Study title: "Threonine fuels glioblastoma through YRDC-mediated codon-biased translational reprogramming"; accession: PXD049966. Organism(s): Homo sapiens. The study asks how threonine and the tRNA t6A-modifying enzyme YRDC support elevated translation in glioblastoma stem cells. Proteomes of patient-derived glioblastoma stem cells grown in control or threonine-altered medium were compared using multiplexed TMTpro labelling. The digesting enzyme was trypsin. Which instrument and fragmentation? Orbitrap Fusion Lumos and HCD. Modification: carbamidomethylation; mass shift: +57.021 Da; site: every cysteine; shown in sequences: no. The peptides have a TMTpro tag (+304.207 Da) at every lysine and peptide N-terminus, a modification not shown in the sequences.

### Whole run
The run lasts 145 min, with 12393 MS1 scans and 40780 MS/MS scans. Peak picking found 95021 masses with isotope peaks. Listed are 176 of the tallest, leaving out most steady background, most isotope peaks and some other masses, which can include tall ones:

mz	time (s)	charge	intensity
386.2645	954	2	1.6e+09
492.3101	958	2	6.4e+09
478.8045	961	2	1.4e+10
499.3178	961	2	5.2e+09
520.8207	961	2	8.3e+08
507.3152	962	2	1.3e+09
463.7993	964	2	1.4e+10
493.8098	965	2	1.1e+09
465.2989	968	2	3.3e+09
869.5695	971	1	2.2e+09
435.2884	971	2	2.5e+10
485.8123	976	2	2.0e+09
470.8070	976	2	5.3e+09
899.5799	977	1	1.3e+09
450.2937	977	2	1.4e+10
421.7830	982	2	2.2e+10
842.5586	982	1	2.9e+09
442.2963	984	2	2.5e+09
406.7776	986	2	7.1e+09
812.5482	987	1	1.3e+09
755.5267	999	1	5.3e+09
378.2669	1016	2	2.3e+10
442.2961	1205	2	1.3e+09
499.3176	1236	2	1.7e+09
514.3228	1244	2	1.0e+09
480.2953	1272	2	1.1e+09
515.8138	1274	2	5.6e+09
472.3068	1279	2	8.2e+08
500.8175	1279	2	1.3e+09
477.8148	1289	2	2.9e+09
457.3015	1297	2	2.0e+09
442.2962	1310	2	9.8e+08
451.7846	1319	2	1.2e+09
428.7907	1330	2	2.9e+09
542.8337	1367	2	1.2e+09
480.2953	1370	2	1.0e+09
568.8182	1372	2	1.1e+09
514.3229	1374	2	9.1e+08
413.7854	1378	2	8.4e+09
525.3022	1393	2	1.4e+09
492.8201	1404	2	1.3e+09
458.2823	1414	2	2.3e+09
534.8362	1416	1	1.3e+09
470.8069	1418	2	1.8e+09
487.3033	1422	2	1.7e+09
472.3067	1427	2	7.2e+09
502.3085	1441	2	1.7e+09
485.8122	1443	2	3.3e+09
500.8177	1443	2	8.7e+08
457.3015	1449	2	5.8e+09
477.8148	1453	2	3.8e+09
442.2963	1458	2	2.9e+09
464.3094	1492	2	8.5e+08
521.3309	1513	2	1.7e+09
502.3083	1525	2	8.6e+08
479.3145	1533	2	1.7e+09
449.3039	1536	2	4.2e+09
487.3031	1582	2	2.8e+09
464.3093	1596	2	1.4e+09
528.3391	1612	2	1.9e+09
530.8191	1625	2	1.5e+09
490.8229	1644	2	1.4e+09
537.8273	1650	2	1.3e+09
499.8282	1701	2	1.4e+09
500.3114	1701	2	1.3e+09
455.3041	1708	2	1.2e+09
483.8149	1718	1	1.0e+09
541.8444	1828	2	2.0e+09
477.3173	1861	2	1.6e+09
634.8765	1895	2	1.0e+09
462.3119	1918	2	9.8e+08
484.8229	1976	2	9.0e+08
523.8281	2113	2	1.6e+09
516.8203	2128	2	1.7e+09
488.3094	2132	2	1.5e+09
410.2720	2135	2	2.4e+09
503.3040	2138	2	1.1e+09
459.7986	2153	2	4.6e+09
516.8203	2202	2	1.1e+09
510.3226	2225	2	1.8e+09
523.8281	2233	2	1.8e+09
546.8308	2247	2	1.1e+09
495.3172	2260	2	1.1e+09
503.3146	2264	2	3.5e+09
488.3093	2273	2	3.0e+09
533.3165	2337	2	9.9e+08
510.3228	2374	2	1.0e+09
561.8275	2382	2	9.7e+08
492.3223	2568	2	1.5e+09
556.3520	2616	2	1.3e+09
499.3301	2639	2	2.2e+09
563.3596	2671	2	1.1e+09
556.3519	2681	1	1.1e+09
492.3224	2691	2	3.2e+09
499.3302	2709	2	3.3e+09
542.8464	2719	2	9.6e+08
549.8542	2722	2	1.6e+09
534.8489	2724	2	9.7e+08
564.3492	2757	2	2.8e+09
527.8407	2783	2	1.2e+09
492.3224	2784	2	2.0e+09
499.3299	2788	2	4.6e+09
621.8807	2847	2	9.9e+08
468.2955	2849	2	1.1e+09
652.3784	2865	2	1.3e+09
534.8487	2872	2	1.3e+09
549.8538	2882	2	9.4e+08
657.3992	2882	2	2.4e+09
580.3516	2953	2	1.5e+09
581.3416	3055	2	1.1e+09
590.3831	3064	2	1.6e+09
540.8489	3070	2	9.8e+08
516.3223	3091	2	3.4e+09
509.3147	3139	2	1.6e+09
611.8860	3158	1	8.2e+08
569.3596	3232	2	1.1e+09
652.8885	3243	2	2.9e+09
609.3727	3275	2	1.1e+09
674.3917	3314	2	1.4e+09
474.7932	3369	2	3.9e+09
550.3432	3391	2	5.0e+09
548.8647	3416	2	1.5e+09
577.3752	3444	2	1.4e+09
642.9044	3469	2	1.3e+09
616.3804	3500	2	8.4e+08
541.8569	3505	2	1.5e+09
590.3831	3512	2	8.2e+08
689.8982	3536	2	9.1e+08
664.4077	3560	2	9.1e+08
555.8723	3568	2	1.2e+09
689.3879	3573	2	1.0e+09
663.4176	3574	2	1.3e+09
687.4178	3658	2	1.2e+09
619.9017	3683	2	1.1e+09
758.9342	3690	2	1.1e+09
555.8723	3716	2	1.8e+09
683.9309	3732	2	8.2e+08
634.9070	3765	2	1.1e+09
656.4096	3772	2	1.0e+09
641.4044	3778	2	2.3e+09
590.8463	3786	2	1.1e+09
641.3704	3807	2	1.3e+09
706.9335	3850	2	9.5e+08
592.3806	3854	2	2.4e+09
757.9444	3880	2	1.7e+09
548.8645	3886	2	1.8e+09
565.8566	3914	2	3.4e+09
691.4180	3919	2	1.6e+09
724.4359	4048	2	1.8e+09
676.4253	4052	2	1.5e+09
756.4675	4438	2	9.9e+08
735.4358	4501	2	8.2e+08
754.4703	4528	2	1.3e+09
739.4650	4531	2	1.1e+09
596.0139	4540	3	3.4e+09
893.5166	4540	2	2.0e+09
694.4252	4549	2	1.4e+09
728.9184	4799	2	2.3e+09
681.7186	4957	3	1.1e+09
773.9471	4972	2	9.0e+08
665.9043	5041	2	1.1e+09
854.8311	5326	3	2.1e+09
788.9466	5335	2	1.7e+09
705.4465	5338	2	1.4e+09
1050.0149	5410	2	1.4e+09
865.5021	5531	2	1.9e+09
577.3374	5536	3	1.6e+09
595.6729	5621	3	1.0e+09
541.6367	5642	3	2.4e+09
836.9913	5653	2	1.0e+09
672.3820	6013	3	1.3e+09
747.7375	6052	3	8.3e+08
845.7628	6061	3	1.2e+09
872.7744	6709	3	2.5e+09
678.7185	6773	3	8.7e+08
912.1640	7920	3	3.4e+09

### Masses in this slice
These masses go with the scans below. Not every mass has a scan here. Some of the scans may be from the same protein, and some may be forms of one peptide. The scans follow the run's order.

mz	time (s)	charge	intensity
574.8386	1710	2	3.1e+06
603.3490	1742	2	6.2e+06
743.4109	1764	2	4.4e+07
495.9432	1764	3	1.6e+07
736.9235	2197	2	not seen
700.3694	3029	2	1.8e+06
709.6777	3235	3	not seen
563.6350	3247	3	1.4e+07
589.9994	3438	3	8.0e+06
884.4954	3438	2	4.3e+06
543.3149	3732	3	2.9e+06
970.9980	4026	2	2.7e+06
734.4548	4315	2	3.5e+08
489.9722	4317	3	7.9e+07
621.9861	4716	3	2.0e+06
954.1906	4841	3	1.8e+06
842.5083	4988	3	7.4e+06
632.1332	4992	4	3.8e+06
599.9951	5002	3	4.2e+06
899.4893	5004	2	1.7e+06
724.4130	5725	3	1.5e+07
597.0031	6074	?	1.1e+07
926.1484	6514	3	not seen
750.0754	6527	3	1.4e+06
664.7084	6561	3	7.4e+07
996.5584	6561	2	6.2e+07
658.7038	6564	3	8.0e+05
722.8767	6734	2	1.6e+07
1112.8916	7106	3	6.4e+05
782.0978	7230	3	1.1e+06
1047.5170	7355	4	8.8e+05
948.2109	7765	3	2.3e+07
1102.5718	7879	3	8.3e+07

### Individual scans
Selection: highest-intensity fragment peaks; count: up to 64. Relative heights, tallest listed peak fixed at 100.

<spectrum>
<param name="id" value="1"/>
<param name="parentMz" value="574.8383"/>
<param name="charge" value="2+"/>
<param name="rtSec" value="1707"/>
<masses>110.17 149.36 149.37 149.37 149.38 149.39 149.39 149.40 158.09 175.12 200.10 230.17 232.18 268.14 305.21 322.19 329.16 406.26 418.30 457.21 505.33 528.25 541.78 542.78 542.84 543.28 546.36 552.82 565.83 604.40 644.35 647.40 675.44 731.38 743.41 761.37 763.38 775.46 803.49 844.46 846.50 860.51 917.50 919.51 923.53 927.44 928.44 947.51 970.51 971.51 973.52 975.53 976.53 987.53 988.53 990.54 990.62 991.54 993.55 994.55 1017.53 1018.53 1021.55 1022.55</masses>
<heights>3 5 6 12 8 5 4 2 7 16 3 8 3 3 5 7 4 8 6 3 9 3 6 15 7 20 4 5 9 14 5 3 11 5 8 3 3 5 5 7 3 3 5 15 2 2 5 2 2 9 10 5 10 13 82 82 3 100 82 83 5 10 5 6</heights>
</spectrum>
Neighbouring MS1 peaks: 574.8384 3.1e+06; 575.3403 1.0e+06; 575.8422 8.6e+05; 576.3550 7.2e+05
Best candidate: TVVAQGGGR, 0.90
Fragment assignments:
| m/z | ion |
|---|---|
| 175.12 | y1 |
| 644.35 | y7 |
| 743.41 | y8 |
| 406.26 | b1 |
| 505.33 | b2 |
| 604.40 | b3 |
| 675.44 | b4 |
| 803.49 | b5 |
| 860.51 | b6 |
| 158.09 | y1-NH3 |
| 329.16 | y4-NH3 |
| 457.21 | y5-NH3 |
| 528.25 | y6-NH3 |
| 565.83 | p-H2O 2+ |
| 305.21 | cleaved tag |

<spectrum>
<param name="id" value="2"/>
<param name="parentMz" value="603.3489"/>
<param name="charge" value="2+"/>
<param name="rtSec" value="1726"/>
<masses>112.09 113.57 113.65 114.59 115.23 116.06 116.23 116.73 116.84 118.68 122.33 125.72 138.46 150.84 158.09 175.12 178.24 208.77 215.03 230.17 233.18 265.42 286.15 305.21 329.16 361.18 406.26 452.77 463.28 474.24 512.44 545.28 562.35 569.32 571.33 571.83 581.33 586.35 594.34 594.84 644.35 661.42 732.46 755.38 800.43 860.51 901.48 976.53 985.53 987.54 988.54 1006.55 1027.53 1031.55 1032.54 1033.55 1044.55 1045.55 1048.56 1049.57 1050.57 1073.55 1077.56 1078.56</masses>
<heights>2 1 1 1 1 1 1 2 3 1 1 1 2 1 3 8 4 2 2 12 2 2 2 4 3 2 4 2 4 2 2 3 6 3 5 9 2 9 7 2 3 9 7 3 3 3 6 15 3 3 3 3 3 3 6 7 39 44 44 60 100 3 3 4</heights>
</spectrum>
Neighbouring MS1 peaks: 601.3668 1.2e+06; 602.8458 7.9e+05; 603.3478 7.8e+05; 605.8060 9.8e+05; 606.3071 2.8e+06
Compared with scan 1, this peptide measures about 57.02 Da heavier. The peaks in common include scan 1's y1 and y7. Moved by the same mass: scan 1's b1 to 463.28 (b2 here), b2 to 562.35 (b3 here), b3 to 661.42 (b4 here), b4 to 732.46 (b5 here), b5 to 860.51 (b6 here).
Best candidate: GTVVAQGGGR, 0.85
Fragment assignments:
| m/z | ion |
|---|---|
| 175.12 | y1 |
| 474.24 | y5 |
| 545.28 | y6 |
| 644.35 | y7 |
| 463.28 | b2 |
| 562.35 | b3 |
| 661.42 | b4 |
| 732.46 | b5 |
| 860.51 | b6 |
| 158.09 | y1-NH3 |
| 329.16 | y4-NH3 |
| 594.34 | p-H2O 2+ |
| 594.84 | p-NH3 2+ |
| 112.09 | immonium R-NH3 |
| 305.21 | cleaved tag |

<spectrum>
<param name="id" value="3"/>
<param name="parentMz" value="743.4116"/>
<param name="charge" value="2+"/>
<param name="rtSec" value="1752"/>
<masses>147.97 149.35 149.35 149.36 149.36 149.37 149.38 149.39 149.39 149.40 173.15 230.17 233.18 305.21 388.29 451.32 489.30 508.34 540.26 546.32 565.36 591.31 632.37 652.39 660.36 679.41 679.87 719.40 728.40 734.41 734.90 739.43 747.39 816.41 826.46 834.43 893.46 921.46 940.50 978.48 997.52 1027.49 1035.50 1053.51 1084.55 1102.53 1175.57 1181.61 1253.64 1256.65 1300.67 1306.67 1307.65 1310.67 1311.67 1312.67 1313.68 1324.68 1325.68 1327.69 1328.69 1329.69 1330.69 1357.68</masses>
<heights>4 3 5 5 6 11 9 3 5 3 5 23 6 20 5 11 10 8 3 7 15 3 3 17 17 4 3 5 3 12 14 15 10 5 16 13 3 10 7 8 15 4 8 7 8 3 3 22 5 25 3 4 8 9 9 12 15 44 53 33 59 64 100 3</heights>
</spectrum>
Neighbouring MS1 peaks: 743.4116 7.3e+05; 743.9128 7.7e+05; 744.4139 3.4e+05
Best candidate: PSGNSSSGGK, 0.99
Fragment assignments:
| m/z | ion |
|---|---|
| 451.32 | y1 |
| 508.34 | y2 |
| 565.36 | y3 |
| 652.39 | y4 |
| 739.43 | y5 |
| 826.46 | y6 |
| 940.50 | y7 |
| 997.52 | y8 |
| 1084.55 | y9 |
| 489.30 | b2 |
| 546.32 | b3 |
| 660.36 | b4 |
| 747.39 | b5 |
| 834.43 | b6 |
| 921.46 | b7 |
| 978.48 | b8 |
| 1035.50 | b9 |
| 816.41 | b6-H2O |
| 632.37 | a4 |
| 719.40 | a5 |
| 893.46 | a7 |
| 734.41 | p-H2O 2+ |
| 734.90 | p-NH3 2+ |
| 305.21 | cleaved tag |

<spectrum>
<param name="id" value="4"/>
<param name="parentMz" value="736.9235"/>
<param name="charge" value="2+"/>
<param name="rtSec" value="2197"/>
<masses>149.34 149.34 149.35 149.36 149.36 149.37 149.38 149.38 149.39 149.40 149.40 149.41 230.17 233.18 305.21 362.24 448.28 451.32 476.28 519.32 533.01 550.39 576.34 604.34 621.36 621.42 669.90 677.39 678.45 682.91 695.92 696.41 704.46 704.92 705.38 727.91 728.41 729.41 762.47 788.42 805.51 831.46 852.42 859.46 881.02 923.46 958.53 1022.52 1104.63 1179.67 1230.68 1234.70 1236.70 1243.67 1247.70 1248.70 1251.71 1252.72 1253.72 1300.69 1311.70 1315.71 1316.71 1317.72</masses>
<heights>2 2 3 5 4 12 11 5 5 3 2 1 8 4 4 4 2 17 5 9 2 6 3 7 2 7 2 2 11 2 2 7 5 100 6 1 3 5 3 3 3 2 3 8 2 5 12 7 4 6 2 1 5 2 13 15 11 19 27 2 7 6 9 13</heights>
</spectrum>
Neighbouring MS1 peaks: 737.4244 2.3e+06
Best candidate: GNQTM(ox)AVK, 0.99
Fragment assignments:
| m/z | ion |
|---|---|
| 451.32 | y1 |
| 550.39 | y2 |
| 621.42 | y3 |
| 362.24 | b1 |
| 476.28 | b2 |
| 604.34 | b3 |
| 705.38 | b4 |
| 852.42 | b5 |
| 923.46 | b6 |
| 1022.52 | b7 |
| 704.46 | y4-CH4SO |
| 805.51 | y5-CH4SO |
| 788.42 | b5-CH4SO |
| 859.46 | b6-CH4SO |
| 958.53 | b7-CH4SO |
| 448.28 | a2 |
| 576.34 | a3 |
| 677.39 | a4 |
| 704.92 | p-CH4SO 2+ |
| 727.91 | p-H2O 2+ |
| 728.41 | p-NH3 2+ |
| 305.21 | cleaved tag |

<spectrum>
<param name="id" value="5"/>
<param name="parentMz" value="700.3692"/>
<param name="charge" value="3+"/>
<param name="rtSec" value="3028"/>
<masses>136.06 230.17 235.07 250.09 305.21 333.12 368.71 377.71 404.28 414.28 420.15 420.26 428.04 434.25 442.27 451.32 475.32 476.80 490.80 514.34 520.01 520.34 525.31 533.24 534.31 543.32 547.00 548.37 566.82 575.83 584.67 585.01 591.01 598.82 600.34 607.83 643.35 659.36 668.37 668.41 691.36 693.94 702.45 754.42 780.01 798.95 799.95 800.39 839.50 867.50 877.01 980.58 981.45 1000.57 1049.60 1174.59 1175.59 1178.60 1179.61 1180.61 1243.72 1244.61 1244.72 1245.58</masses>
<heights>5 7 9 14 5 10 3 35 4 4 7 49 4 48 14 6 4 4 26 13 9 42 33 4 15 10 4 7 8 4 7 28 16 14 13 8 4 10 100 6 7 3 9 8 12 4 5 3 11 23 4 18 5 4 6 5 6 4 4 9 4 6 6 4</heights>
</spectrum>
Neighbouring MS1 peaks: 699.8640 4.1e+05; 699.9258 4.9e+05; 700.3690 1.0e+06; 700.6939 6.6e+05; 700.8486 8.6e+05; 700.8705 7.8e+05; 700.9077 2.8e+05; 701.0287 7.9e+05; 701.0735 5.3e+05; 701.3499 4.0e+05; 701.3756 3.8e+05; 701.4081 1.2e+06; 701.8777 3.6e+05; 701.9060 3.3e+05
Best candidate: none found

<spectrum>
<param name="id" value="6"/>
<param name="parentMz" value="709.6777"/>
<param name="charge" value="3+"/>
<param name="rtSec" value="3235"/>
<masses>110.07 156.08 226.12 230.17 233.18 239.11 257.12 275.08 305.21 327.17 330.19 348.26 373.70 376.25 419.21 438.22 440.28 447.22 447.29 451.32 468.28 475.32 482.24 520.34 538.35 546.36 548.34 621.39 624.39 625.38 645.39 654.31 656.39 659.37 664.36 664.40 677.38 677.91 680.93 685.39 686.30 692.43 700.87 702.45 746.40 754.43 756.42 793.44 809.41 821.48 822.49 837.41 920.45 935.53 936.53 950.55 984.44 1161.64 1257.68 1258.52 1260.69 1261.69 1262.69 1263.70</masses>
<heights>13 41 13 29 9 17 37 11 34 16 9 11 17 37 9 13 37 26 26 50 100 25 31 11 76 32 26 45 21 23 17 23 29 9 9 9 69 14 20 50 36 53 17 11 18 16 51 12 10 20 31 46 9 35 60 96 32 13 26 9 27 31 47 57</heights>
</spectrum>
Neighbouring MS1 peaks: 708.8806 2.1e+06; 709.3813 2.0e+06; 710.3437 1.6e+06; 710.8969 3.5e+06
Best candidate: AATECM(ox)CNLAM(ox)SK, 0.99
Fragment assignments:
| m/z | ion |
|---|---|
| 451.32 | y1 |
| 538.35 | y2 |
| 685.39 | y3 |
| 756.42 | y4 |
| 376.25 | b1 |
| 447.29 | b2 |
| 548.34 | b3 |
| 677.38 | b4 |
| 837.41 | b5 |
| 984.44 | b6 |
| 1258.52 | b8 |
| 621.39 | y3-CH4SO |
| 692.43 | y4-CH4SO |
| 659.37 | b4-H2O |
| 920.45 | b6-CH4SO |
| 348.26 | a1 |
| 520.34 | a3 |
| 809.41 | a5 |
| 305.21 | cleaved tag |
Apparently also in the isolation window: YPVESSK (2+, m/z 709.41): y3 625.38, b3 664.40, y4 754.43, b4 793.44, y6 950.55

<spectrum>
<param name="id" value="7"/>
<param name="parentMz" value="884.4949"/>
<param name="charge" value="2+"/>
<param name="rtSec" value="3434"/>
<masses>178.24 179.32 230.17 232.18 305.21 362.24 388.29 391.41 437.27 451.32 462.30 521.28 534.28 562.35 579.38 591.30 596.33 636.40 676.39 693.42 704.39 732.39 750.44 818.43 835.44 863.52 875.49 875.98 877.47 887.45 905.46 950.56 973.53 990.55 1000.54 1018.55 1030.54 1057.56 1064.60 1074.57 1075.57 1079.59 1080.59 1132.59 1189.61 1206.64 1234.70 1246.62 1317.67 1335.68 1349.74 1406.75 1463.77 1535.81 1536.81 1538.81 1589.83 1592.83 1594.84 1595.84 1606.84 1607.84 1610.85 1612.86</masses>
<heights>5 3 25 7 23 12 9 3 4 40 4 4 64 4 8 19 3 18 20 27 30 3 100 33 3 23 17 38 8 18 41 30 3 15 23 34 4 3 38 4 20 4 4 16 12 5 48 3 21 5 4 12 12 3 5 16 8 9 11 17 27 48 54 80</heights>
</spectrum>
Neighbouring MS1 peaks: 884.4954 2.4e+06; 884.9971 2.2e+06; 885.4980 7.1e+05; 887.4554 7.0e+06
Best candidate: GGDGINSIGGGQK, 0.99
Fragment assignments:
| m/z | ion |
|---|---|
| 451.32 | y1 |
| 579.38 | y2 |
| 636.40 | y3 |
| 693.42 | y4 |
| 750.44 | y5 |
| 863.52 | y6 |
| 950.56 | y7 |
| 1064.60 | y8 |
| 1234.70 | y10 |
| 1349.74 | y11 |
| 1406.75 | y12 |
| 362.24 | b1 |
| 534.28 | b3 |
| 591.30 | b4 |
| 704.39 | b5 |
| 818.43 | b6 |
| 905.46 | b7 |
| 1018.55 | b8 |
| 1075.57 | b9 |
| 1132.59 | b10 |
| 1189.61 | b11 |
| 1317.67 | b12 |
| 562.35 | y2-NH3 |
| 676.39 | y4-NH3 |
| 887.45 | b7-H2O |
| 1000.54 | b8-H2O |
| 1057.56 | b9-H2O |
| 877.47 | a7 |
| 990.55 | a8 |
| 875.49 | p-H2O 2+ |
| 875.98 | p-NH3 2+ |
| 305.21 | cleaved tag |

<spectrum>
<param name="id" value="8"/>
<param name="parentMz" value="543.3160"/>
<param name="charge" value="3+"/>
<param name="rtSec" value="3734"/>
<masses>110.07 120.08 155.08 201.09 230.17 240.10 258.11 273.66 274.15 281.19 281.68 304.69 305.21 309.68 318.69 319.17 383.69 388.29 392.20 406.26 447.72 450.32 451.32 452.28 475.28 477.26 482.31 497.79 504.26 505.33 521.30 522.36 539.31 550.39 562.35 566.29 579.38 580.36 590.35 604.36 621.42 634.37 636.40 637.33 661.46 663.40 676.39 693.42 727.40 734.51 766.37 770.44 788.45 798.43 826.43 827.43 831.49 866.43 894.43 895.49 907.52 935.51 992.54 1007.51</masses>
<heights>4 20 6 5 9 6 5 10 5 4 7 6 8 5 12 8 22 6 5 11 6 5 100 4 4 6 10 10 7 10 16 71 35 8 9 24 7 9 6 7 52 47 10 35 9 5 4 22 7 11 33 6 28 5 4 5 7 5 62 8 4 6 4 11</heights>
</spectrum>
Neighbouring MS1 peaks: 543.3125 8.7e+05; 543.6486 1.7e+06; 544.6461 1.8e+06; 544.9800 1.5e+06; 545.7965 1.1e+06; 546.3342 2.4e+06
Best candidate: TCAEQIVAK, 0.99
Fragment assignments:
| m/z | ion |
|---|---|
| 451.32 | y1 |
| 522.36 | y2 |
| 621.42 | y3 |
| 734.51 | y4 |
| 406.26 | b1 |
| 566.29 | b2 |
| 637.33 | b3 |
| 766.37 | b4 |
| 894.43 | b5 |
| 1007.51 | b6 |
| 505.33 | y2-NH3 |
| 866.43 | a5 |
| 201.09 | int AE |
| 240.10 | int EQ-H2O |
| 258.11 | int EQ |
| 305.21 | cleaved tag |
Apparently also in the isolation window: FSPPPAM(ox)EK (3+, m/z 543.30): b2 539.31, y2 580.36, y3 727.40, y4 798.43, y5 895.49, y6 992.54

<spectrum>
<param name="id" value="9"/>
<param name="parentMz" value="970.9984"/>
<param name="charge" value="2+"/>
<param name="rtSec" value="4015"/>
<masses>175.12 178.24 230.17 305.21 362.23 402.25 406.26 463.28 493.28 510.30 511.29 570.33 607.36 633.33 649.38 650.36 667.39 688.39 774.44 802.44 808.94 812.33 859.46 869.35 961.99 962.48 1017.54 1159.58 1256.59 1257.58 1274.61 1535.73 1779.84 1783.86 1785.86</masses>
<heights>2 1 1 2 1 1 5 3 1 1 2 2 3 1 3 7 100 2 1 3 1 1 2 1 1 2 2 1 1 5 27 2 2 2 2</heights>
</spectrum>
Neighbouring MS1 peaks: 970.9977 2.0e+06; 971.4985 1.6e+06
Best candidate: TGPQNGWNDPPALNR, 0.99
Fragment assignments:
| m/z | ion |
|---|---|
| 175.12 | y1 |
| 402.25 | y3 |
| 570.33 | y5 |
| 667.39 | y6 |
| 1535.73 | y14 |
| 406.26 | b1 |
| 463.28 | b2 |
| 688.39 | b4 |
| 802.44 | b5 |
| 859.46 | b6 |
| 1159.58 | b8 |
| 1274.61 | b9 |
| 650.36 | y6-NH3 |
| 1256.59 | b9-H2O |
| 1257.58 | b9-NH3 |
| 774.44 | a5 |
| 961.99 | p-H2O 2+ |
| 962.48 | p-NH3 2+ |
| 493.28 | int PPALN |
| 305.21 | cleaved tag |

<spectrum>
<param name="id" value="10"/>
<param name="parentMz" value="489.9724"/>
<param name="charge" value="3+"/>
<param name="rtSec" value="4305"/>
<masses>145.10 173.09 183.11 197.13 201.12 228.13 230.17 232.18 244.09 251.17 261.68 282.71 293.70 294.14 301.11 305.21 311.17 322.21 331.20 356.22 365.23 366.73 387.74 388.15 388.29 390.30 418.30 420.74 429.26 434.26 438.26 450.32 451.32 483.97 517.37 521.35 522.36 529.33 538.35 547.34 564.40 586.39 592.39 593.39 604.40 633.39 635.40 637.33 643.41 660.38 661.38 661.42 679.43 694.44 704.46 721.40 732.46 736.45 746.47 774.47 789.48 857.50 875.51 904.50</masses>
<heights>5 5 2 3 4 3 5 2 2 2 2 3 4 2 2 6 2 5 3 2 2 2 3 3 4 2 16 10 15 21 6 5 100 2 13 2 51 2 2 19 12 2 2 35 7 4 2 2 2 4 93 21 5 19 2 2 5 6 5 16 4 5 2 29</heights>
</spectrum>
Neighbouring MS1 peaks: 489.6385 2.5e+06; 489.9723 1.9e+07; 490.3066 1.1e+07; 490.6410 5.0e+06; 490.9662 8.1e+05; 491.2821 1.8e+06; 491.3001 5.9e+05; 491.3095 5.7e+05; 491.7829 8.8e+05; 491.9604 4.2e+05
Best candidate: ELNITAAK, 0.99
Fragment assignments:
| m/z | ion |
|---|---|
| 451.32 | y1 |
| 522.36 | y2 |
| 261.68 | y2 2+ |
| 593.39 | y3 |
| 694.44 | y4 |
| 434.26 | b1 |
| 547.34 | b2 |
| 661.38 | b3 |
| 774.47 | b4 |
| 875.51 | b5 |
| 529.33 | b2-H2O |
| 857.50 | b5-H2O |
| 633.39 | a3 |
| 746.47 | a4 |
| 483.97 | p-H2O 3+ |
| 145.10 | int TA-CO |
| 173.09 | int TA |
| 228.13 | int LN |
| 305.21 | cleaved tag |

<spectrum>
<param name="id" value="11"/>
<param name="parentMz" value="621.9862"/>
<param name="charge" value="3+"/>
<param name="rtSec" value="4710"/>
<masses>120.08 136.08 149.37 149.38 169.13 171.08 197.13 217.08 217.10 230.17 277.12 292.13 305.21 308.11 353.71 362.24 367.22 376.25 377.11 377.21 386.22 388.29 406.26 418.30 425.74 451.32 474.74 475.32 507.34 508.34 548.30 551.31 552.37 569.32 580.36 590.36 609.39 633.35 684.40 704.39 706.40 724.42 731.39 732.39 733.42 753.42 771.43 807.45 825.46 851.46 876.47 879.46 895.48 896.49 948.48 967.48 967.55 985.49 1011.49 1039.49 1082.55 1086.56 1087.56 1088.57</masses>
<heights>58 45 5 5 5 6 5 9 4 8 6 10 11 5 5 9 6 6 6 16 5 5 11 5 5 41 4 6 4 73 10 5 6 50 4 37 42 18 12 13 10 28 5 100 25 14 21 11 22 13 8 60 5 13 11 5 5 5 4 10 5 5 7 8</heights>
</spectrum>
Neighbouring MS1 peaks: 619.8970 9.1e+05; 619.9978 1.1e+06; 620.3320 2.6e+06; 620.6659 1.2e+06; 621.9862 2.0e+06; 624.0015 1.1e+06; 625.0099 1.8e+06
Best candidate: TYYFCTDTGK, 0.99
Fragment assignments:
| m/z | ion |
|---|---|
| 451.32 | y1 |
| 508.34 | y2 |
| 609.39 | y3 |
| 724.42 | y4 |
| 825.46 | y5 |
| 985.49 | y6 |
| 406.26 | b1 |
| 569.32 | b2 |
| 732.39 | b3 |
| 879.46 | b4 |
| 1039.49 | b5 |
| 706.40 | y4-H2O |
| 353.71 | y4-H2O 2+ |
| 807.45 | y5-H2O |
| 967.48 | y6-H2O |
| 551.31 | b2-H2O |
| 704.39 | a3 |
| 851.46 | a4 |
| 1011.49 | a5 |
| 217.08 | int TD |
| 308.11 | int FC |
| 377.11 | int CTD |
| 120.08 | immonium F |
| 136.08 | immonium Y |
| 305.21 | cleaved tag |

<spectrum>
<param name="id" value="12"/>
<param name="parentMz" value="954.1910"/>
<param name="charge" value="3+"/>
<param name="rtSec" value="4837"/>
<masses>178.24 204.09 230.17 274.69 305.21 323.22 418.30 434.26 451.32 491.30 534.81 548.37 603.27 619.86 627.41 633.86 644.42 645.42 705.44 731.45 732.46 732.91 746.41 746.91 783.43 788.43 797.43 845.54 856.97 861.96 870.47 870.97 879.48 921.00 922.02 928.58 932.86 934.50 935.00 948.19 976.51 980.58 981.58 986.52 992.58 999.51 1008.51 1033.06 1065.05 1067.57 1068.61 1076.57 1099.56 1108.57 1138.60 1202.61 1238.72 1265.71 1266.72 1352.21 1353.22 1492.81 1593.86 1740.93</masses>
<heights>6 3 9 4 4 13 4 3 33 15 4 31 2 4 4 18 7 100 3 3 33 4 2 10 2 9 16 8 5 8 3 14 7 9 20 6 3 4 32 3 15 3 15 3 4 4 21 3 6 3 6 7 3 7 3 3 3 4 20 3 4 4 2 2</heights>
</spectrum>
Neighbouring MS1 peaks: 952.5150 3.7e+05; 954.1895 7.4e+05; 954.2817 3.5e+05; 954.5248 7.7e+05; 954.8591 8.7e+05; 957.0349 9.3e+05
Best candidate: EKDSPTPETFQM(ox)LSPPK, 0.99
Fragment assignments:
| m/z | ion |
|---|---|
| 451.32 | y1 |
| 548.37 | y2 |
| 274.69 | y2 2+ |
| 645.42 | y3 |
| 323.22 | y3 2+ |
| 732.46 | y4 |
| 845.54 | y5 |
| 992.58 | y6 |
| 434.26 | b1 |
| 981.58 | b3 |
| 491.30 | b3 2+ |
| 1068.61 | b4 |
| 534.81 | b4 2+ |
| 1266.72 | b6 |
| 633.86 | b6 2+ |
| 1492.81 | b8 |
| 746.91 | b8 2+ |
| 1593.86 | b9 |
| 797.43 | b9 2+ |
| 1740.93 | b10 |
| 870.97 | b10 2+ |
| 935.00 | b11 2+ |
| 1008.51 | b12 2+ |
| 1065.05 | b13 2+ |
| 1108.57 | b14 2+ |
| 627.41 | y3-H2O |
| 928.58 | y6-CH4SO |
| 788.43 | b9-H2O 2+ |
| 861.96 | b10-H2O 2+ |
| 999.51 | b12-H2O 2+ |
| 1099.56 | b14-H2O 2+ |
| 1238.72 | a6 |
| 932.86 | p-CH4SO 3+ |
| 948.19 | p-H2O 3+ |
| 603.27 | int PETFQ |
| 305.21 | cleaved tag |

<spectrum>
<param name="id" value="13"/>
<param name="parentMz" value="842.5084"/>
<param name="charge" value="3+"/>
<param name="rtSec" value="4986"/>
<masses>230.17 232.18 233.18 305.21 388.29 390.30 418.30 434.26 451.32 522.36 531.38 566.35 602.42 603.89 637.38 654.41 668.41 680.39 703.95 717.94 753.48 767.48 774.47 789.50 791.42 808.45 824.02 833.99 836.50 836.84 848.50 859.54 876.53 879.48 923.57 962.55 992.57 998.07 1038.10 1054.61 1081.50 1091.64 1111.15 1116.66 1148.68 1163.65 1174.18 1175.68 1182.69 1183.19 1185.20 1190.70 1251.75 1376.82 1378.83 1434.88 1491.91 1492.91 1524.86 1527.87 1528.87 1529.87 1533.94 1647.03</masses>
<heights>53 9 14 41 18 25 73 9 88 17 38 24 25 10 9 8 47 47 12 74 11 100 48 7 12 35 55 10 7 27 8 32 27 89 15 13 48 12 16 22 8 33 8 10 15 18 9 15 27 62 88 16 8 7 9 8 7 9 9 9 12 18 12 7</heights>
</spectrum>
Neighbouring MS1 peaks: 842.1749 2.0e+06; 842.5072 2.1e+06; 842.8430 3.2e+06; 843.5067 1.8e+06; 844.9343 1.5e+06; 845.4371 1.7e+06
Best candidate: IIAGDKEVVIAQNDK, 0.99
Fragment assignments:
| m/z | ion |
|---|---|
| 451.32 | y1 |
| 566.35 | y2 |
| 680.39 | y3 |
| 808.45 | y4 |
| 879.48 | y5 |
| 992.57 | y6 |
| 1091.64 | y7 |
| 1190.70 | y8 |
| 876.53 | y10 2+ |
| 962.55 | y12 2+ |
| 998.07 | y13 2+ |
| 1054.61 | y14 2+ |
| 418.30 | b1 |
| 531.38 | b2 |
| 602.42 | b3 |
| 774.47 | b5 |
| 603.89 | b6 2+ |
| 668.41 | b7 2+ |
| 1434.88 | b8 |
| 717.94 | b8 2+ |
| 1533.94 | b9 |
| 767.48 | b9 2+ |
| 1647.03 | b10 |
| 824.02 | b10 2+ |
| 859.54 | b11 2+ |
| 923.57 | b12 2+ |
| 1038.10 | b14 2+ |
| 791.42 | y4-NH3 |
| 390.30 | a1 |
| 836.50 | p-H2O 3+ |
| 836.84 | p-NH3 3+ |
| 305.21 | cleaved tag |

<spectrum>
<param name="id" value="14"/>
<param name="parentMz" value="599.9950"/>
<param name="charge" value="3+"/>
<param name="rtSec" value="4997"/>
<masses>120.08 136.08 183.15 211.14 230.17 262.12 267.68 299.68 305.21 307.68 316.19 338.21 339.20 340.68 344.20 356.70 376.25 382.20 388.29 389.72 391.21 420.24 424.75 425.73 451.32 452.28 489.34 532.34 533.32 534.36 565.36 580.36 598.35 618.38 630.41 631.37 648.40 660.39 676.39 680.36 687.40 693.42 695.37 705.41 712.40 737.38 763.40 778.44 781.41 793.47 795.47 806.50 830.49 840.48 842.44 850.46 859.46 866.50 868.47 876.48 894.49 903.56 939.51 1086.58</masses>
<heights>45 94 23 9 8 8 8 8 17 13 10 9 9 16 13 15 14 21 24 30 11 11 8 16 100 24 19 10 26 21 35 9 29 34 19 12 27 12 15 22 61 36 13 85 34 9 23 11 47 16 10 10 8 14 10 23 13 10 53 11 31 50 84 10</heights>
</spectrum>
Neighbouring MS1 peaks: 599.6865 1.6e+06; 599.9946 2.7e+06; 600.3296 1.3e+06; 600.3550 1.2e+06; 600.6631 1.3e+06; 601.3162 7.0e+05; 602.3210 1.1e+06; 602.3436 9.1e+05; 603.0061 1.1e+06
Best candidate: ALESYAFNM(ox)K, 0.99
Fragment assignments:
| m/z | ion |
|---|---|
| 451.32 | y1 |
| 598.35 | y2 |
| 299.68 | y2 2+ |
| 712.40 | y3 |
| 356.70 | y3 2+ |
| 859.46 | y4 |
| 376.25 | b1 |
| 489.34 | b2 |
| 618.38 | b3 |
| 705.41 | b4 |
| 868.47 | b5 |
| 939.51 | b6 |
| 1086.58 | b7 |
| 534.36 | y2-CH4SO |
| 267.68 | y2-CH4SO 2+ |
| 648.40 | y3-CH4SO |
| 695.37 | y3-NH3 |
| 795.47 | y4-CH4SO |
| 842.44 | y4-NH3 |
| 866.50 | y5-CH4SO |
| 687.40 | b4-H2O |
| 850.46 | b5-H2O |
| 840.48 | a5 |
| 262.12 | int FN |
| 120.08 | immonium F |
| 136.08 | immonium Y |
| 305.21 | cleaved tag |

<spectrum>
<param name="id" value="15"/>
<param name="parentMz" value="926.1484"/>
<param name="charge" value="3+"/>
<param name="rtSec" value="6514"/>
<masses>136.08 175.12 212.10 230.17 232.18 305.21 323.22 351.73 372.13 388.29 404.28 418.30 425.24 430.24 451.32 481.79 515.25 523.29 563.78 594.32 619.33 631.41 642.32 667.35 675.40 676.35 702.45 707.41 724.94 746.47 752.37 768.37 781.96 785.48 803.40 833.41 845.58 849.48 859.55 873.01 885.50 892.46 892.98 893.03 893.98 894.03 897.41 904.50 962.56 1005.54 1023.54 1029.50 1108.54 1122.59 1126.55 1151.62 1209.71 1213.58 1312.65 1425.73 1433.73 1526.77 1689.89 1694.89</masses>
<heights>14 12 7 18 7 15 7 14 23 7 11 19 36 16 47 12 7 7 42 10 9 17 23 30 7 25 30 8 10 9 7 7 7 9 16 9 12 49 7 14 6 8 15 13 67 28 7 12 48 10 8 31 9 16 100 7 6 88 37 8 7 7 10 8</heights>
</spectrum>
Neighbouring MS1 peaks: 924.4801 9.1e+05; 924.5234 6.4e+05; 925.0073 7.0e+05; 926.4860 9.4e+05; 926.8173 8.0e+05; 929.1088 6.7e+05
Best candidate: INVAM(ox)ICQTLVSPPEGNQEISR, 0.99
Fragment assignments:
| m/z | ion |
|---|---|
| 175.12 | y1 |
| 803.40 | y7 |
| 1029.50 | y9 |
| 515.25 | y9 2+ |
| 1126.55 | y10 |
| 563.78 | y10 2+ |
| 1213.58 | y11 |
| 1312.65 | y12 |
| 1425.73 | y13 |
| 1526.77 | y14 |
| 418.30 | b1 |
| 631.41 | b3 |
| 702.45 | b4 |
| 849.48 | b5 |
| 962.56 | b6 |
| 1122.59 | b7 |
| 1108.54 | y10-H2O |
| 785.48 | b5-CH4SO |
| 305.21 | cleaved tag |

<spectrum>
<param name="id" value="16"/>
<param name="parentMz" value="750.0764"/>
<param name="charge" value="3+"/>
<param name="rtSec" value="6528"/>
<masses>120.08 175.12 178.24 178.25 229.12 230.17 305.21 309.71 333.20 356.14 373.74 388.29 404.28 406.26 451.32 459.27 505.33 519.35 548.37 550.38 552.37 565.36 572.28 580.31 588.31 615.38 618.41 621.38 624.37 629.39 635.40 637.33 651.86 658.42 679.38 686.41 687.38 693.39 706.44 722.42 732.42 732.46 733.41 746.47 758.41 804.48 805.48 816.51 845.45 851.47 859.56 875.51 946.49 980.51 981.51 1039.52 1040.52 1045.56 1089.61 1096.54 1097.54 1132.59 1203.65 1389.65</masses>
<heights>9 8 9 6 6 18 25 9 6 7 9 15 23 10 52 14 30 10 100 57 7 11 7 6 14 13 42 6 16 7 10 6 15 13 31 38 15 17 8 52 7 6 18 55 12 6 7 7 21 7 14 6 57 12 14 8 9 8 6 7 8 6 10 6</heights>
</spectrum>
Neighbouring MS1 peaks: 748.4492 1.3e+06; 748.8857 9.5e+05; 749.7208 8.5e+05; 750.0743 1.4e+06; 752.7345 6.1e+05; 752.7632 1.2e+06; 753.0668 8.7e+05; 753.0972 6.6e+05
Best candidate: TVLQIDDNVTSAVEGINR, 0.99
Fragment assignments:
| m/z | ion |
|---|---|
| 175.12 | y1 |
| 459.27 | y4 |
| 588.31 | y5 |
| 687.38 | y6 |
| 758.41 | y7 |
| 845.45 | y8 |
| 946.49 | y9 |
| 1045.56 | y10 |
| 580.31 | y11 2+ |
| 1389.65 | y13 |
| 406.26 | b1 |
| 505.33 | b2 |
| 618.41 | b3 |
| 746.47 | b4 |
| 859.56 | b5 |
| 1089.61 | b7 |
| 1203.65 | b8 |
| 305.21 | cleaved tag |
Apparently also in the isolation window: TIVADAM(ox)QGPAAYSDLFR (3+, m/z 749.39): b2 519.35, y5 637.33, b5 804.48, b6 875.51, y9 1039.52, y10 1096.54

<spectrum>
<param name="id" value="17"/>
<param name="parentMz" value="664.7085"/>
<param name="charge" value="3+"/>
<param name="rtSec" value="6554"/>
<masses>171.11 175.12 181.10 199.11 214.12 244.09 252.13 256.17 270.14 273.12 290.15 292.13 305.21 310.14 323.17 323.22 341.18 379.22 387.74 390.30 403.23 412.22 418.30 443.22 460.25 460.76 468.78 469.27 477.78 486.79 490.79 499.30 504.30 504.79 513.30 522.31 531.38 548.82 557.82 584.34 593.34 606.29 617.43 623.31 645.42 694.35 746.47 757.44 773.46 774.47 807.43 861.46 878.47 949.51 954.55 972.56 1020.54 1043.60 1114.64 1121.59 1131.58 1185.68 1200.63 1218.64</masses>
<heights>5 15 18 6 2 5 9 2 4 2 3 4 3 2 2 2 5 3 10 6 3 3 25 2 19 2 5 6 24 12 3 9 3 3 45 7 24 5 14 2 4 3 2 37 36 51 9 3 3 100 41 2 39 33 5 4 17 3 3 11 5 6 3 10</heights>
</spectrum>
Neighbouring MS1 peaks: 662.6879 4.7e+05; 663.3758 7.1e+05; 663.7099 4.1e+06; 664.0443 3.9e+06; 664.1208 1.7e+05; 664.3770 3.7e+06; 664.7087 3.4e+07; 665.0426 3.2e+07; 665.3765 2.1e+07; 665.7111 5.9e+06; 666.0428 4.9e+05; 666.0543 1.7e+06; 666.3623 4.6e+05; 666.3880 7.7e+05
Best candidate: IINEPTAAAIAYGLDR, 0.99
Fragment assignments:
| m/z | ion |
|---|---|
| 175.12 | y1 |
| 290.15 | y2 |
| 403.23 | y3 |
| 460.25 | y4 |
| 623.31 | y5 |
| 694.35 | y6 |
| 807.43 | y7 |
| 878.47 | y8 |
| 949.51 | y9 |
| 1020.54 | y10 |
| 1121.59 | y11 |
| 1218.64 | y12 |
| 418.30 | b1 |
| 531.38 | b2 |
| 645.42 | b3 |
| 774.47 | b4 |
| 972.56 | b6 |
| 1043.60 | b7 |
| 1114.64 | b8 |
| 1185.68 | b9 |
| 273.12 | y2-NH3 |
| 443.22 | y4-NH3 |
| 606.29 | y5-NH3 |
| 1200.63 | y12-H2O |
| 757.44 | b4-NH3 |
| 954.55 | b6-H2O |
| 390.30 | a1 |
| 617.43 | a3 |
| 746.47 | a4 |
| 171.11 | int GL |
| 181.10 | int PT-H2O |
| 199.11 | int PT |
| 214.12 | int AAA |
| 244.09 | int NE |
| 252.13 | int PTA-H2O |
| 256.17 | int AAI |
| 270.14 | int PTA |
| 292.13 | int AYG |
| 341.18 | int PTAA |
| 412.22 | int PTAAA |
| 305.21 | cleaved tag |

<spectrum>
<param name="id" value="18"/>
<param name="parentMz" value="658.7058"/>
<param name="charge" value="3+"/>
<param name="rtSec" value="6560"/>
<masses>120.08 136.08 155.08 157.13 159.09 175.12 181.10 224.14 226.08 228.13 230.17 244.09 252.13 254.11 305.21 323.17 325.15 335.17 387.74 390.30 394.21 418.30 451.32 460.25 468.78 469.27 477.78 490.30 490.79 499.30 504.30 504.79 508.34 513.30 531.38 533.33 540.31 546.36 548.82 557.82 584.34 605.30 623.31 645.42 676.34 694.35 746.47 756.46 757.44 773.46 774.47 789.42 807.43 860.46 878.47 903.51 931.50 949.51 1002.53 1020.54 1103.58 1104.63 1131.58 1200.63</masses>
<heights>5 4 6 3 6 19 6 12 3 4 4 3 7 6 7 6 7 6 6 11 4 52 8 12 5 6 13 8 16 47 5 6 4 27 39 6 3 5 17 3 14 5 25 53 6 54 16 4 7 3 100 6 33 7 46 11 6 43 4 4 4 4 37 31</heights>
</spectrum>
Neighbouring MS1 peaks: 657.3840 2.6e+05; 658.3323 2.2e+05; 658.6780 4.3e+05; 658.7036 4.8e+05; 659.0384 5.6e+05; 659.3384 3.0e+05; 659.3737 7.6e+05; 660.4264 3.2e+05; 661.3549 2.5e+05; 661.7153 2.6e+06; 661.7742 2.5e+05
Against scan 17, the neutral mass is about 18.01 Da lighter. The peaks in common include that scan's y1, y4, y5, y6, y7, y8, y9 and y10. Shifted by that mass: scan 17's y11 to 1103.58, y12 to 1200.63.
Best candidate: IINEPT(-h2o)AAAIAYGLDR, 0.90
Fragment assignments:
| m/z | ion |
|---|---|
| 175.12 | y1 |
| 460.25 | y4 |
| 623.31 | y5 |
| 694.35 | y6 |
| 807.43 | y7 |
| 878.47 | y8 |
| 949.51 | y9 |
| 1020.54 | y10 |
| 1103.58 | y11 |
| 1200.63 | y12 |
| 418.30 | b1 |
| 531.38 | b2 |
| 645.42 | b3 |
| 774.47 | b4 |
| 605.30 | y5-H2O |
| 676.34 | y6-H2O |
| 789.42 | y7-H2O |
| 860.46 | y8-H2O |
| 931.50 | y9-H2O |
| 1002.53 | y10-H2O |
| 756.46 | b4-H2O |
| 757.44 | b4-NH3 |
| 390.30 | a1 |
| 746.47 | a4 |
| 155.08 | int T(-h2o)A |
| 181.10 | int PT(-h2o) |
| 226.08 | int NE-H2O |
| 228.13 | int IN |
| 244.09 | int NE |
| 252.13 | int PT(-h2o)A |
| 323.17 | int PT(-h2o)AA |
| 394.21 | int PT(-h2o)AAA |
| 136.08 | immonium Y |
| 305.21 | cleaved tag |

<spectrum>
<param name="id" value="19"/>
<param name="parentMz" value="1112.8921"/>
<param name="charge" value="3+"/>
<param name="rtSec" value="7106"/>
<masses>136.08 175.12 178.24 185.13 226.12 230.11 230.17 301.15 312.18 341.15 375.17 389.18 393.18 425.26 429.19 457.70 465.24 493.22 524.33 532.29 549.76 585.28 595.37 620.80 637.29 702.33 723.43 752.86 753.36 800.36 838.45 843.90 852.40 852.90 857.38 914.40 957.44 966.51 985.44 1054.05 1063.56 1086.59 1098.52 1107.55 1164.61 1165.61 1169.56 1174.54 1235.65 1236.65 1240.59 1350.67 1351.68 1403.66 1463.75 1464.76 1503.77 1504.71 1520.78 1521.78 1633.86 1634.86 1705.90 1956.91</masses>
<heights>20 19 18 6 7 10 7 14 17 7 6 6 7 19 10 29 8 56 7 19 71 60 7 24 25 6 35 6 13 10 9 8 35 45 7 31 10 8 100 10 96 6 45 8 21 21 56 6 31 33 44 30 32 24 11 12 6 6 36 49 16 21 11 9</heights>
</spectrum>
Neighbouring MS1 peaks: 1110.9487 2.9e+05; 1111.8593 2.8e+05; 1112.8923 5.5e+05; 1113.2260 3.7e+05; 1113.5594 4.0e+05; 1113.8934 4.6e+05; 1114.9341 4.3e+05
Best candidate: CGDYGGALAAYTQALGLDATPQDQAVLHR, 0.99
Fragment assignments:
| m/z | ion |
|---|---|
| 175.12 | y1 |
| 312.18 | y2 |
| 425.26 | y3 |
| 524.33 | y4 |
| 595.37 | y5 |
| 723.43 | y6 |
| 838.45 | y7 |
| 966.51 | y8 |
| 1063.56 | y9 |
| 532.29 | y9 2+ |
| 1164.61 | y10 |
| 1235.65 | y11 |
| 1350.67 | y12 |
| 1463.75 | y13 |
| 1520.78 | y14 |
| 1633.86 | y15 |
| 465.24 | b1 |
| 637.29 | b3 |
| 800.36 | b4 |
| 857.38 | b5 |
| 914.40 | b6 |
| 985.44 | b7 |
| 1098.52 | b8 |
| 1169.56 | b9 |
| 1240.59 | b10 |
| 1403.66 | b11 |
| 1504.71 | b12 |
| 957.44 | a7 |
| 185.13 | int AL |
| 226.12 | int PQ |
| 230.11 | int TQ |
| 301.15 | int TQA |
| 341.15 | int PQD |
| 375.17 | int YTQ-H2O |
| 393.18 | int YTQ |
| 136.08 | immonium Y |
| 1165.61 | y10 isotope |
| 1236.65 | y11 isotope |
| 1351.68 | y12 isotope |
| 1464.76 | y13 isotope |
| 1521.78 | y14 isotope |
| 1634.86 | y15 isotope |

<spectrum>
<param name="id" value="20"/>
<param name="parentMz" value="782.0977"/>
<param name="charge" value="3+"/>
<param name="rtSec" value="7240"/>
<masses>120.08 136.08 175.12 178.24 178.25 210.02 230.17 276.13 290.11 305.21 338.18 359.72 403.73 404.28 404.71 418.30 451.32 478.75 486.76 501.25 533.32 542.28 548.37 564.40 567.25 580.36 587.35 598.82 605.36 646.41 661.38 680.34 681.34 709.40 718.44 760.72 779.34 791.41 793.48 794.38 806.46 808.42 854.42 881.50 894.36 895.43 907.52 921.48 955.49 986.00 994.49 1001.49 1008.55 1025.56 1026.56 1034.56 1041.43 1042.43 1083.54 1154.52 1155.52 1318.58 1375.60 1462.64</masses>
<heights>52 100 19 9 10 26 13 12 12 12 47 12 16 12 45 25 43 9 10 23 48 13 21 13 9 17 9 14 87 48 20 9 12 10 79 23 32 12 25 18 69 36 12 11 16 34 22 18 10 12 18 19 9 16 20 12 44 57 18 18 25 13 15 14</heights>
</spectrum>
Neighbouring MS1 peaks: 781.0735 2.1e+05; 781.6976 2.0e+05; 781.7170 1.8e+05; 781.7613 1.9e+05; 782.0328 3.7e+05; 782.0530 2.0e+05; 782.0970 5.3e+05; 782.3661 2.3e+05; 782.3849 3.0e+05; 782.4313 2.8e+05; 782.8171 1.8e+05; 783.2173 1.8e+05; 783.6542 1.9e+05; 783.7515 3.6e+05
Best candidate: VEQM(ox)FQILLDPEEK as its M+1 isotope, 0.99
Fragment assignments:
| m/z | ion |
|---|---|
| 451.32 | y1 |
| 580.36 | y2 |
| 709.40 | y3 |
| 806.46 | y4 |
| 403.73 | y4 2+ |
| 921.48 | y5 |
| 1034.56 | y6 |
| 404.28 | b1 |
| 533.32 | b2 |
| 661.38 | b3 |
| 808.42 | b4 |
| 955.49 | b5 |
| 1083.54 | b6 |
| 120.08 | immonium F |
| 305.21 | cleaved tag |

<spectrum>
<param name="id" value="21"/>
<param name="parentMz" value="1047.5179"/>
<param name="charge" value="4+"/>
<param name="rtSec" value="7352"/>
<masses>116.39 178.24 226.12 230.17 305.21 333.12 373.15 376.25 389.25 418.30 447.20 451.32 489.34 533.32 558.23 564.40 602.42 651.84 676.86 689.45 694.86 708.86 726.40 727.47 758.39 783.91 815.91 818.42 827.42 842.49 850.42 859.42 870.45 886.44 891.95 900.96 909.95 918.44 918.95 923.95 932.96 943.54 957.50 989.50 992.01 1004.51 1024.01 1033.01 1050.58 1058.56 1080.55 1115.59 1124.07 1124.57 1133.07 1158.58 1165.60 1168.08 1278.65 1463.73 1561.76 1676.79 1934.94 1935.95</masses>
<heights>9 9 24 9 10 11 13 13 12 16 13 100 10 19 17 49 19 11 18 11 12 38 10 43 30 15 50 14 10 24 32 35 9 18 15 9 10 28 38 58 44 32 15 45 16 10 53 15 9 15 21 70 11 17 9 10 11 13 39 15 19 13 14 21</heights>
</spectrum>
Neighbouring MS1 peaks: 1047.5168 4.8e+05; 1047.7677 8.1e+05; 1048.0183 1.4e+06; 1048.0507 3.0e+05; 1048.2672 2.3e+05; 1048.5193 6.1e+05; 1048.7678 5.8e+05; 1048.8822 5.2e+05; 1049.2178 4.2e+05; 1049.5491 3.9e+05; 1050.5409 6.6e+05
Best candidate: ALLSVM(ox)DDHNVDSFISLSSPQM(ox)GQYGDTDYLK, 0.99
Fragment assignments:
| m/z | ion |
|---|---|
| 451.32 | y1 |
| 564.40 | y2 |
| 727.47 | y3 |
| 842.49 | y4 |
| 943.54 | y5 |
| 1058.56 | y6 |
| 1115.59 | y7 |
| 1278.65 | y8 |
| 1463.73 | y10 |
| 918.44 | y13 2+ |
| 376.25 | b1 |
| 489.34 | b2 |
| 602.42 | b3 |
| 689.45 | b4 |
| 1050.58 | b7 |
| 1165.60 | b8 |
| 651.84 | b9 2+ |
| 708.86 | b10 2+ |
| 758.39 | b11 2+ |
| 815.91 | b12 2+ |
| 859.42 | b13 2+ |
| 932.96 | b14 2+ |
| 989.50 | b15 2+ |
| 1033.01 | b16 2+ |
| 1133.07 | b18 2+ |
| 694.86 | y9-H2O 2+ |
| 886.44 | y13-CH4SO 2+ |
| 850.42 | b13-H2O 2+ |
| 923.95 | b14-H2O 2+ |
| 1024.01 | b16-H2O 2+ |
| 1080.55 | b17-H2O 2+ |
| 1124.07 | b18-H2O 2+ |
| 1124.57 | b18-NH3 2+ |
| 1168.08 | b19-NH3 2+ |
| 226.12 | int PQ |
| 333.12 | int QM(ox)G |
| 373.15 | int PQM(ox) |
| 558.23 | int PQM(ox)GQ |
| 305.21 | cleaved tag |
| 918.95 | y13 2+ isotope |

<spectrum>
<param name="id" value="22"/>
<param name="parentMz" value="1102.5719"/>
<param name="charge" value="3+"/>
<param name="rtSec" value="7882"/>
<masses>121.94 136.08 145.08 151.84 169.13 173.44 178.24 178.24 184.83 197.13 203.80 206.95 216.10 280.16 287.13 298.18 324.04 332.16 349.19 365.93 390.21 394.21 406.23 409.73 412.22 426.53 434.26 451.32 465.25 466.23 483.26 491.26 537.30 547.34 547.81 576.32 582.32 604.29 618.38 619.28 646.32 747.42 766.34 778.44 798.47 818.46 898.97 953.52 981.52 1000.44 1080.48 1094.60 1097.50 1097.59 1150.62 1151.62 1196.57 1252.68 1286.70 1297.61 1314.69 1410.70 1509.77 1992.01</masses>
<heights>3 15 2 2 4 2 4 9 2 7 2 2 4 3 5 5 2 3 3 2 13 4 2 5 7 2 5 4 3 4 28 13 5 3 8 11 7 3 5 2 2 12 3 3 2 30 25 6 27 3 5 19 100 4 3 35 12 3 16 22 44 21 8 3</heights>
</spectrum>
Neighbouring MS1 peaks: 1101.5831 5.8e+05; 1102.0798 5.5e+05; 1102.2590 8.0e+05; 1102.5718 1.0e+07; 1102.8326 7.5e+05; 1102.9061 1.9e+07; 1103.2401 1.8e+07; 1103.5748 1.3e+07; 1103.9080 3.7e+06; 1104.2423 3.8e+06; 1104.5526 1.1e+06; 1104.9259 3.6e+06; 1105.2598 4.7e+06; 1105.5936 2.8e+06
Best candidate: EIAEAYLGYPVTNAVITVPAYFNDSQR, 0.99
Fragment assignments:
| m/z | ion |
|---|---|
| 390.21 | y3 |
| 619.28 | y5 |
| 766.34 | y6 |
| 1000.44 | y8 |
| 1097.50 | y9 |
| 1196.57 | y10 |
| 1297.61 | y11 |
| 1410.70 | y12 |
| 1509.77 | y13 |
| 1992.01 | y18 |
| 434.26 | b1 |
| 547.34 | b2 |
| 618.38 | b3 |
| 747.42 | b4 |
| 818.46 | b5 |
| 981.52 | b6 |
| 1094.60 | b7 |
| 1151.62 | b8 |
| 1314.69 | b9 |
| 1080.48 | y9-NH3 |
| 953.52 | a6 |
| 1286.70 | a9 |
| 169.13 | int PV-CO |
| 197.13 | int PV |
| 216.10 | int TN |
| 280.16 | int PVT-H2O |
| 287.13 | int TNA |
| 298.18 | int PVT |
| 332.16 | int PAY |
| 412.22 | int PVTN |
| 483.26 | int PVTNA |
| 582.32 | int PVTNAV |
| 136.08 | immonium Y |

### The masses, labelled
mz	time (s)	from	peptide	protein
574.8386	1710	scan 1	TVVAQGGGR	UNC45A
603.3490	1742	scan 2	GTVVAQGGGR	UNC45A
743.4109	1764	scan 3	PSGNSSSGGK	PIN1 (or a close relative)
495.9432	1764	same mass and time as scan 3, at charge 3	PSGNSSSGGK	PIN1 (or a close relative)
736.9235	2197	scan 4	GNQTM(ox)AVK	PLEKHA5
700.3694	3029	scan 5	not assigned	-
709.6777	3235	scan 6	AATECM(ox)CNLAM(ox)SK	UNC45A
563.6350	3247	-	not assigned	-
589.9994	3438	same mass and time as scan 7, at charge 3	GGDGINSIGGGQK	PLOD2 (or a close relative)
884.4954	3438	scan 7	GGDGINSIGGGQK	PLOD2 (or a close relative)
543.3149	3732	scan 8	TCAEQIVAK	ARHGEF12
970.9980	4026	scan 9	TGPQNGWNDPPALNR	SEC31A
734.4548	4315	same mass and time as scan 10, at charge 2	ELNITAAK	RPS7
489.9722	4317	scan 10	ELNITAAK	RPS7
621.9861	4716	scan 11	TYYFCTDTGK	PLEKHA5
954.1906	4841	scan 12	EKDSPTPETFQM(ox)LSPPK	PLOD2 (or a close relative)
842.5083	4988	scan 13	IIAGDKEVVIAQNDK	SEC31A
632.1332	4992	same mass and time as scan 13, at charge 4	IIAGDKEVVIAQNDK	SEC31A
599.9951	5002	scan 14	ALESYAFNM(ox)K	HSPA1A (or a close relative)
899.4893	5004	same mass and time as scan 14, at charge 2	ALESYAFNM(ox)K	HSPA1A (or a close relative)
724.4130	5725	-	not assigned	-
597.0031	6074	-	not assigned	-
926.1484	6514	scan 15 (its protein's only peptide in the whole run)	INVAM(ox)ICQTLVSPPEGNQEISR	CERT1 (rests on one peptide)
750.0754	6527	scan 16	TVLQIDDNVTSAVEGINR	TOMM34
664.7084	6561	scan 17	IINEPTAAAIAYGLDR	HSPA1A (or a close relative)
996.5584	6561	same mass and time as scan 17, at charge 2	IINEPTAAAIAYGLDR	HSPA1A (or a close relative)
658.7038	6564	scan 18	IINEPT(-h2o)AAAIAYGLDR	HSPA1A (or a close relative)
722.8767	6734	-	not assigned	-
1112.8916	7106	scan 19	CGDYGGALAAYTQALGLDATPQDQAVLHR	UNC45A
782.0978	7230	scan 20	VEQM(ox)FQILLDPEEK as its M+1 isotope	UNC45A
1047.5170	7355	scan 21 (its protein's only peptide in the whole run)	ALLSVM(ox)DDHNVDSFISLSSPQM(ox)GQYGDTDYLK	PPT2 (rests on one peptide)
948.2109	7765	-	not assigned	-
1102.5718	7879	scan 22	EIAEAYLGYPVTNAVITVPAYFNDSQR	HSPA1A

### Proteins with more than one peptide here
- Scans 1, 2, 6, 19 and 20: 5 peptides of Protein unc-45 homolog A (UNC45A, Q9H3U1). These scans cover residues 34-62, 153-166, 682-691 and 794-806 of its 944 residues.
- Scans 4 and 11: 2 peptides of Pleckstrin homology domain-containing family A member 5 (PLEKHA5, Q9HAU0). These scans cover residues 245-254 and 1080-1087 of its 1116 residues.
- Scans 7 and 12: 2 peptides of Isoform 2 of Procollagen-lysine,2-oxoglutarate 5-dioxygenase 2 (PLOD2, O00469-2). These scans cover residues 77-89 and 505-521 of its 758 residues. Each could also come from a close relative.
- Scans 9 and 13: 2 peptides of Protein transport protein Sec31A (SEC31A, O94979). These scans cover residues 106-120 and 989-1003 of its 1220 residues.
- Scans 14, 17, 18 and 22: 3 peptides of Heat shock 70 kDa protein 1A (HSPA1A, P0DMV8). These scans cover residues 129-155, 172-187 and 541-550 of its 641 residues. 2 of the peptides could also come from a close relative.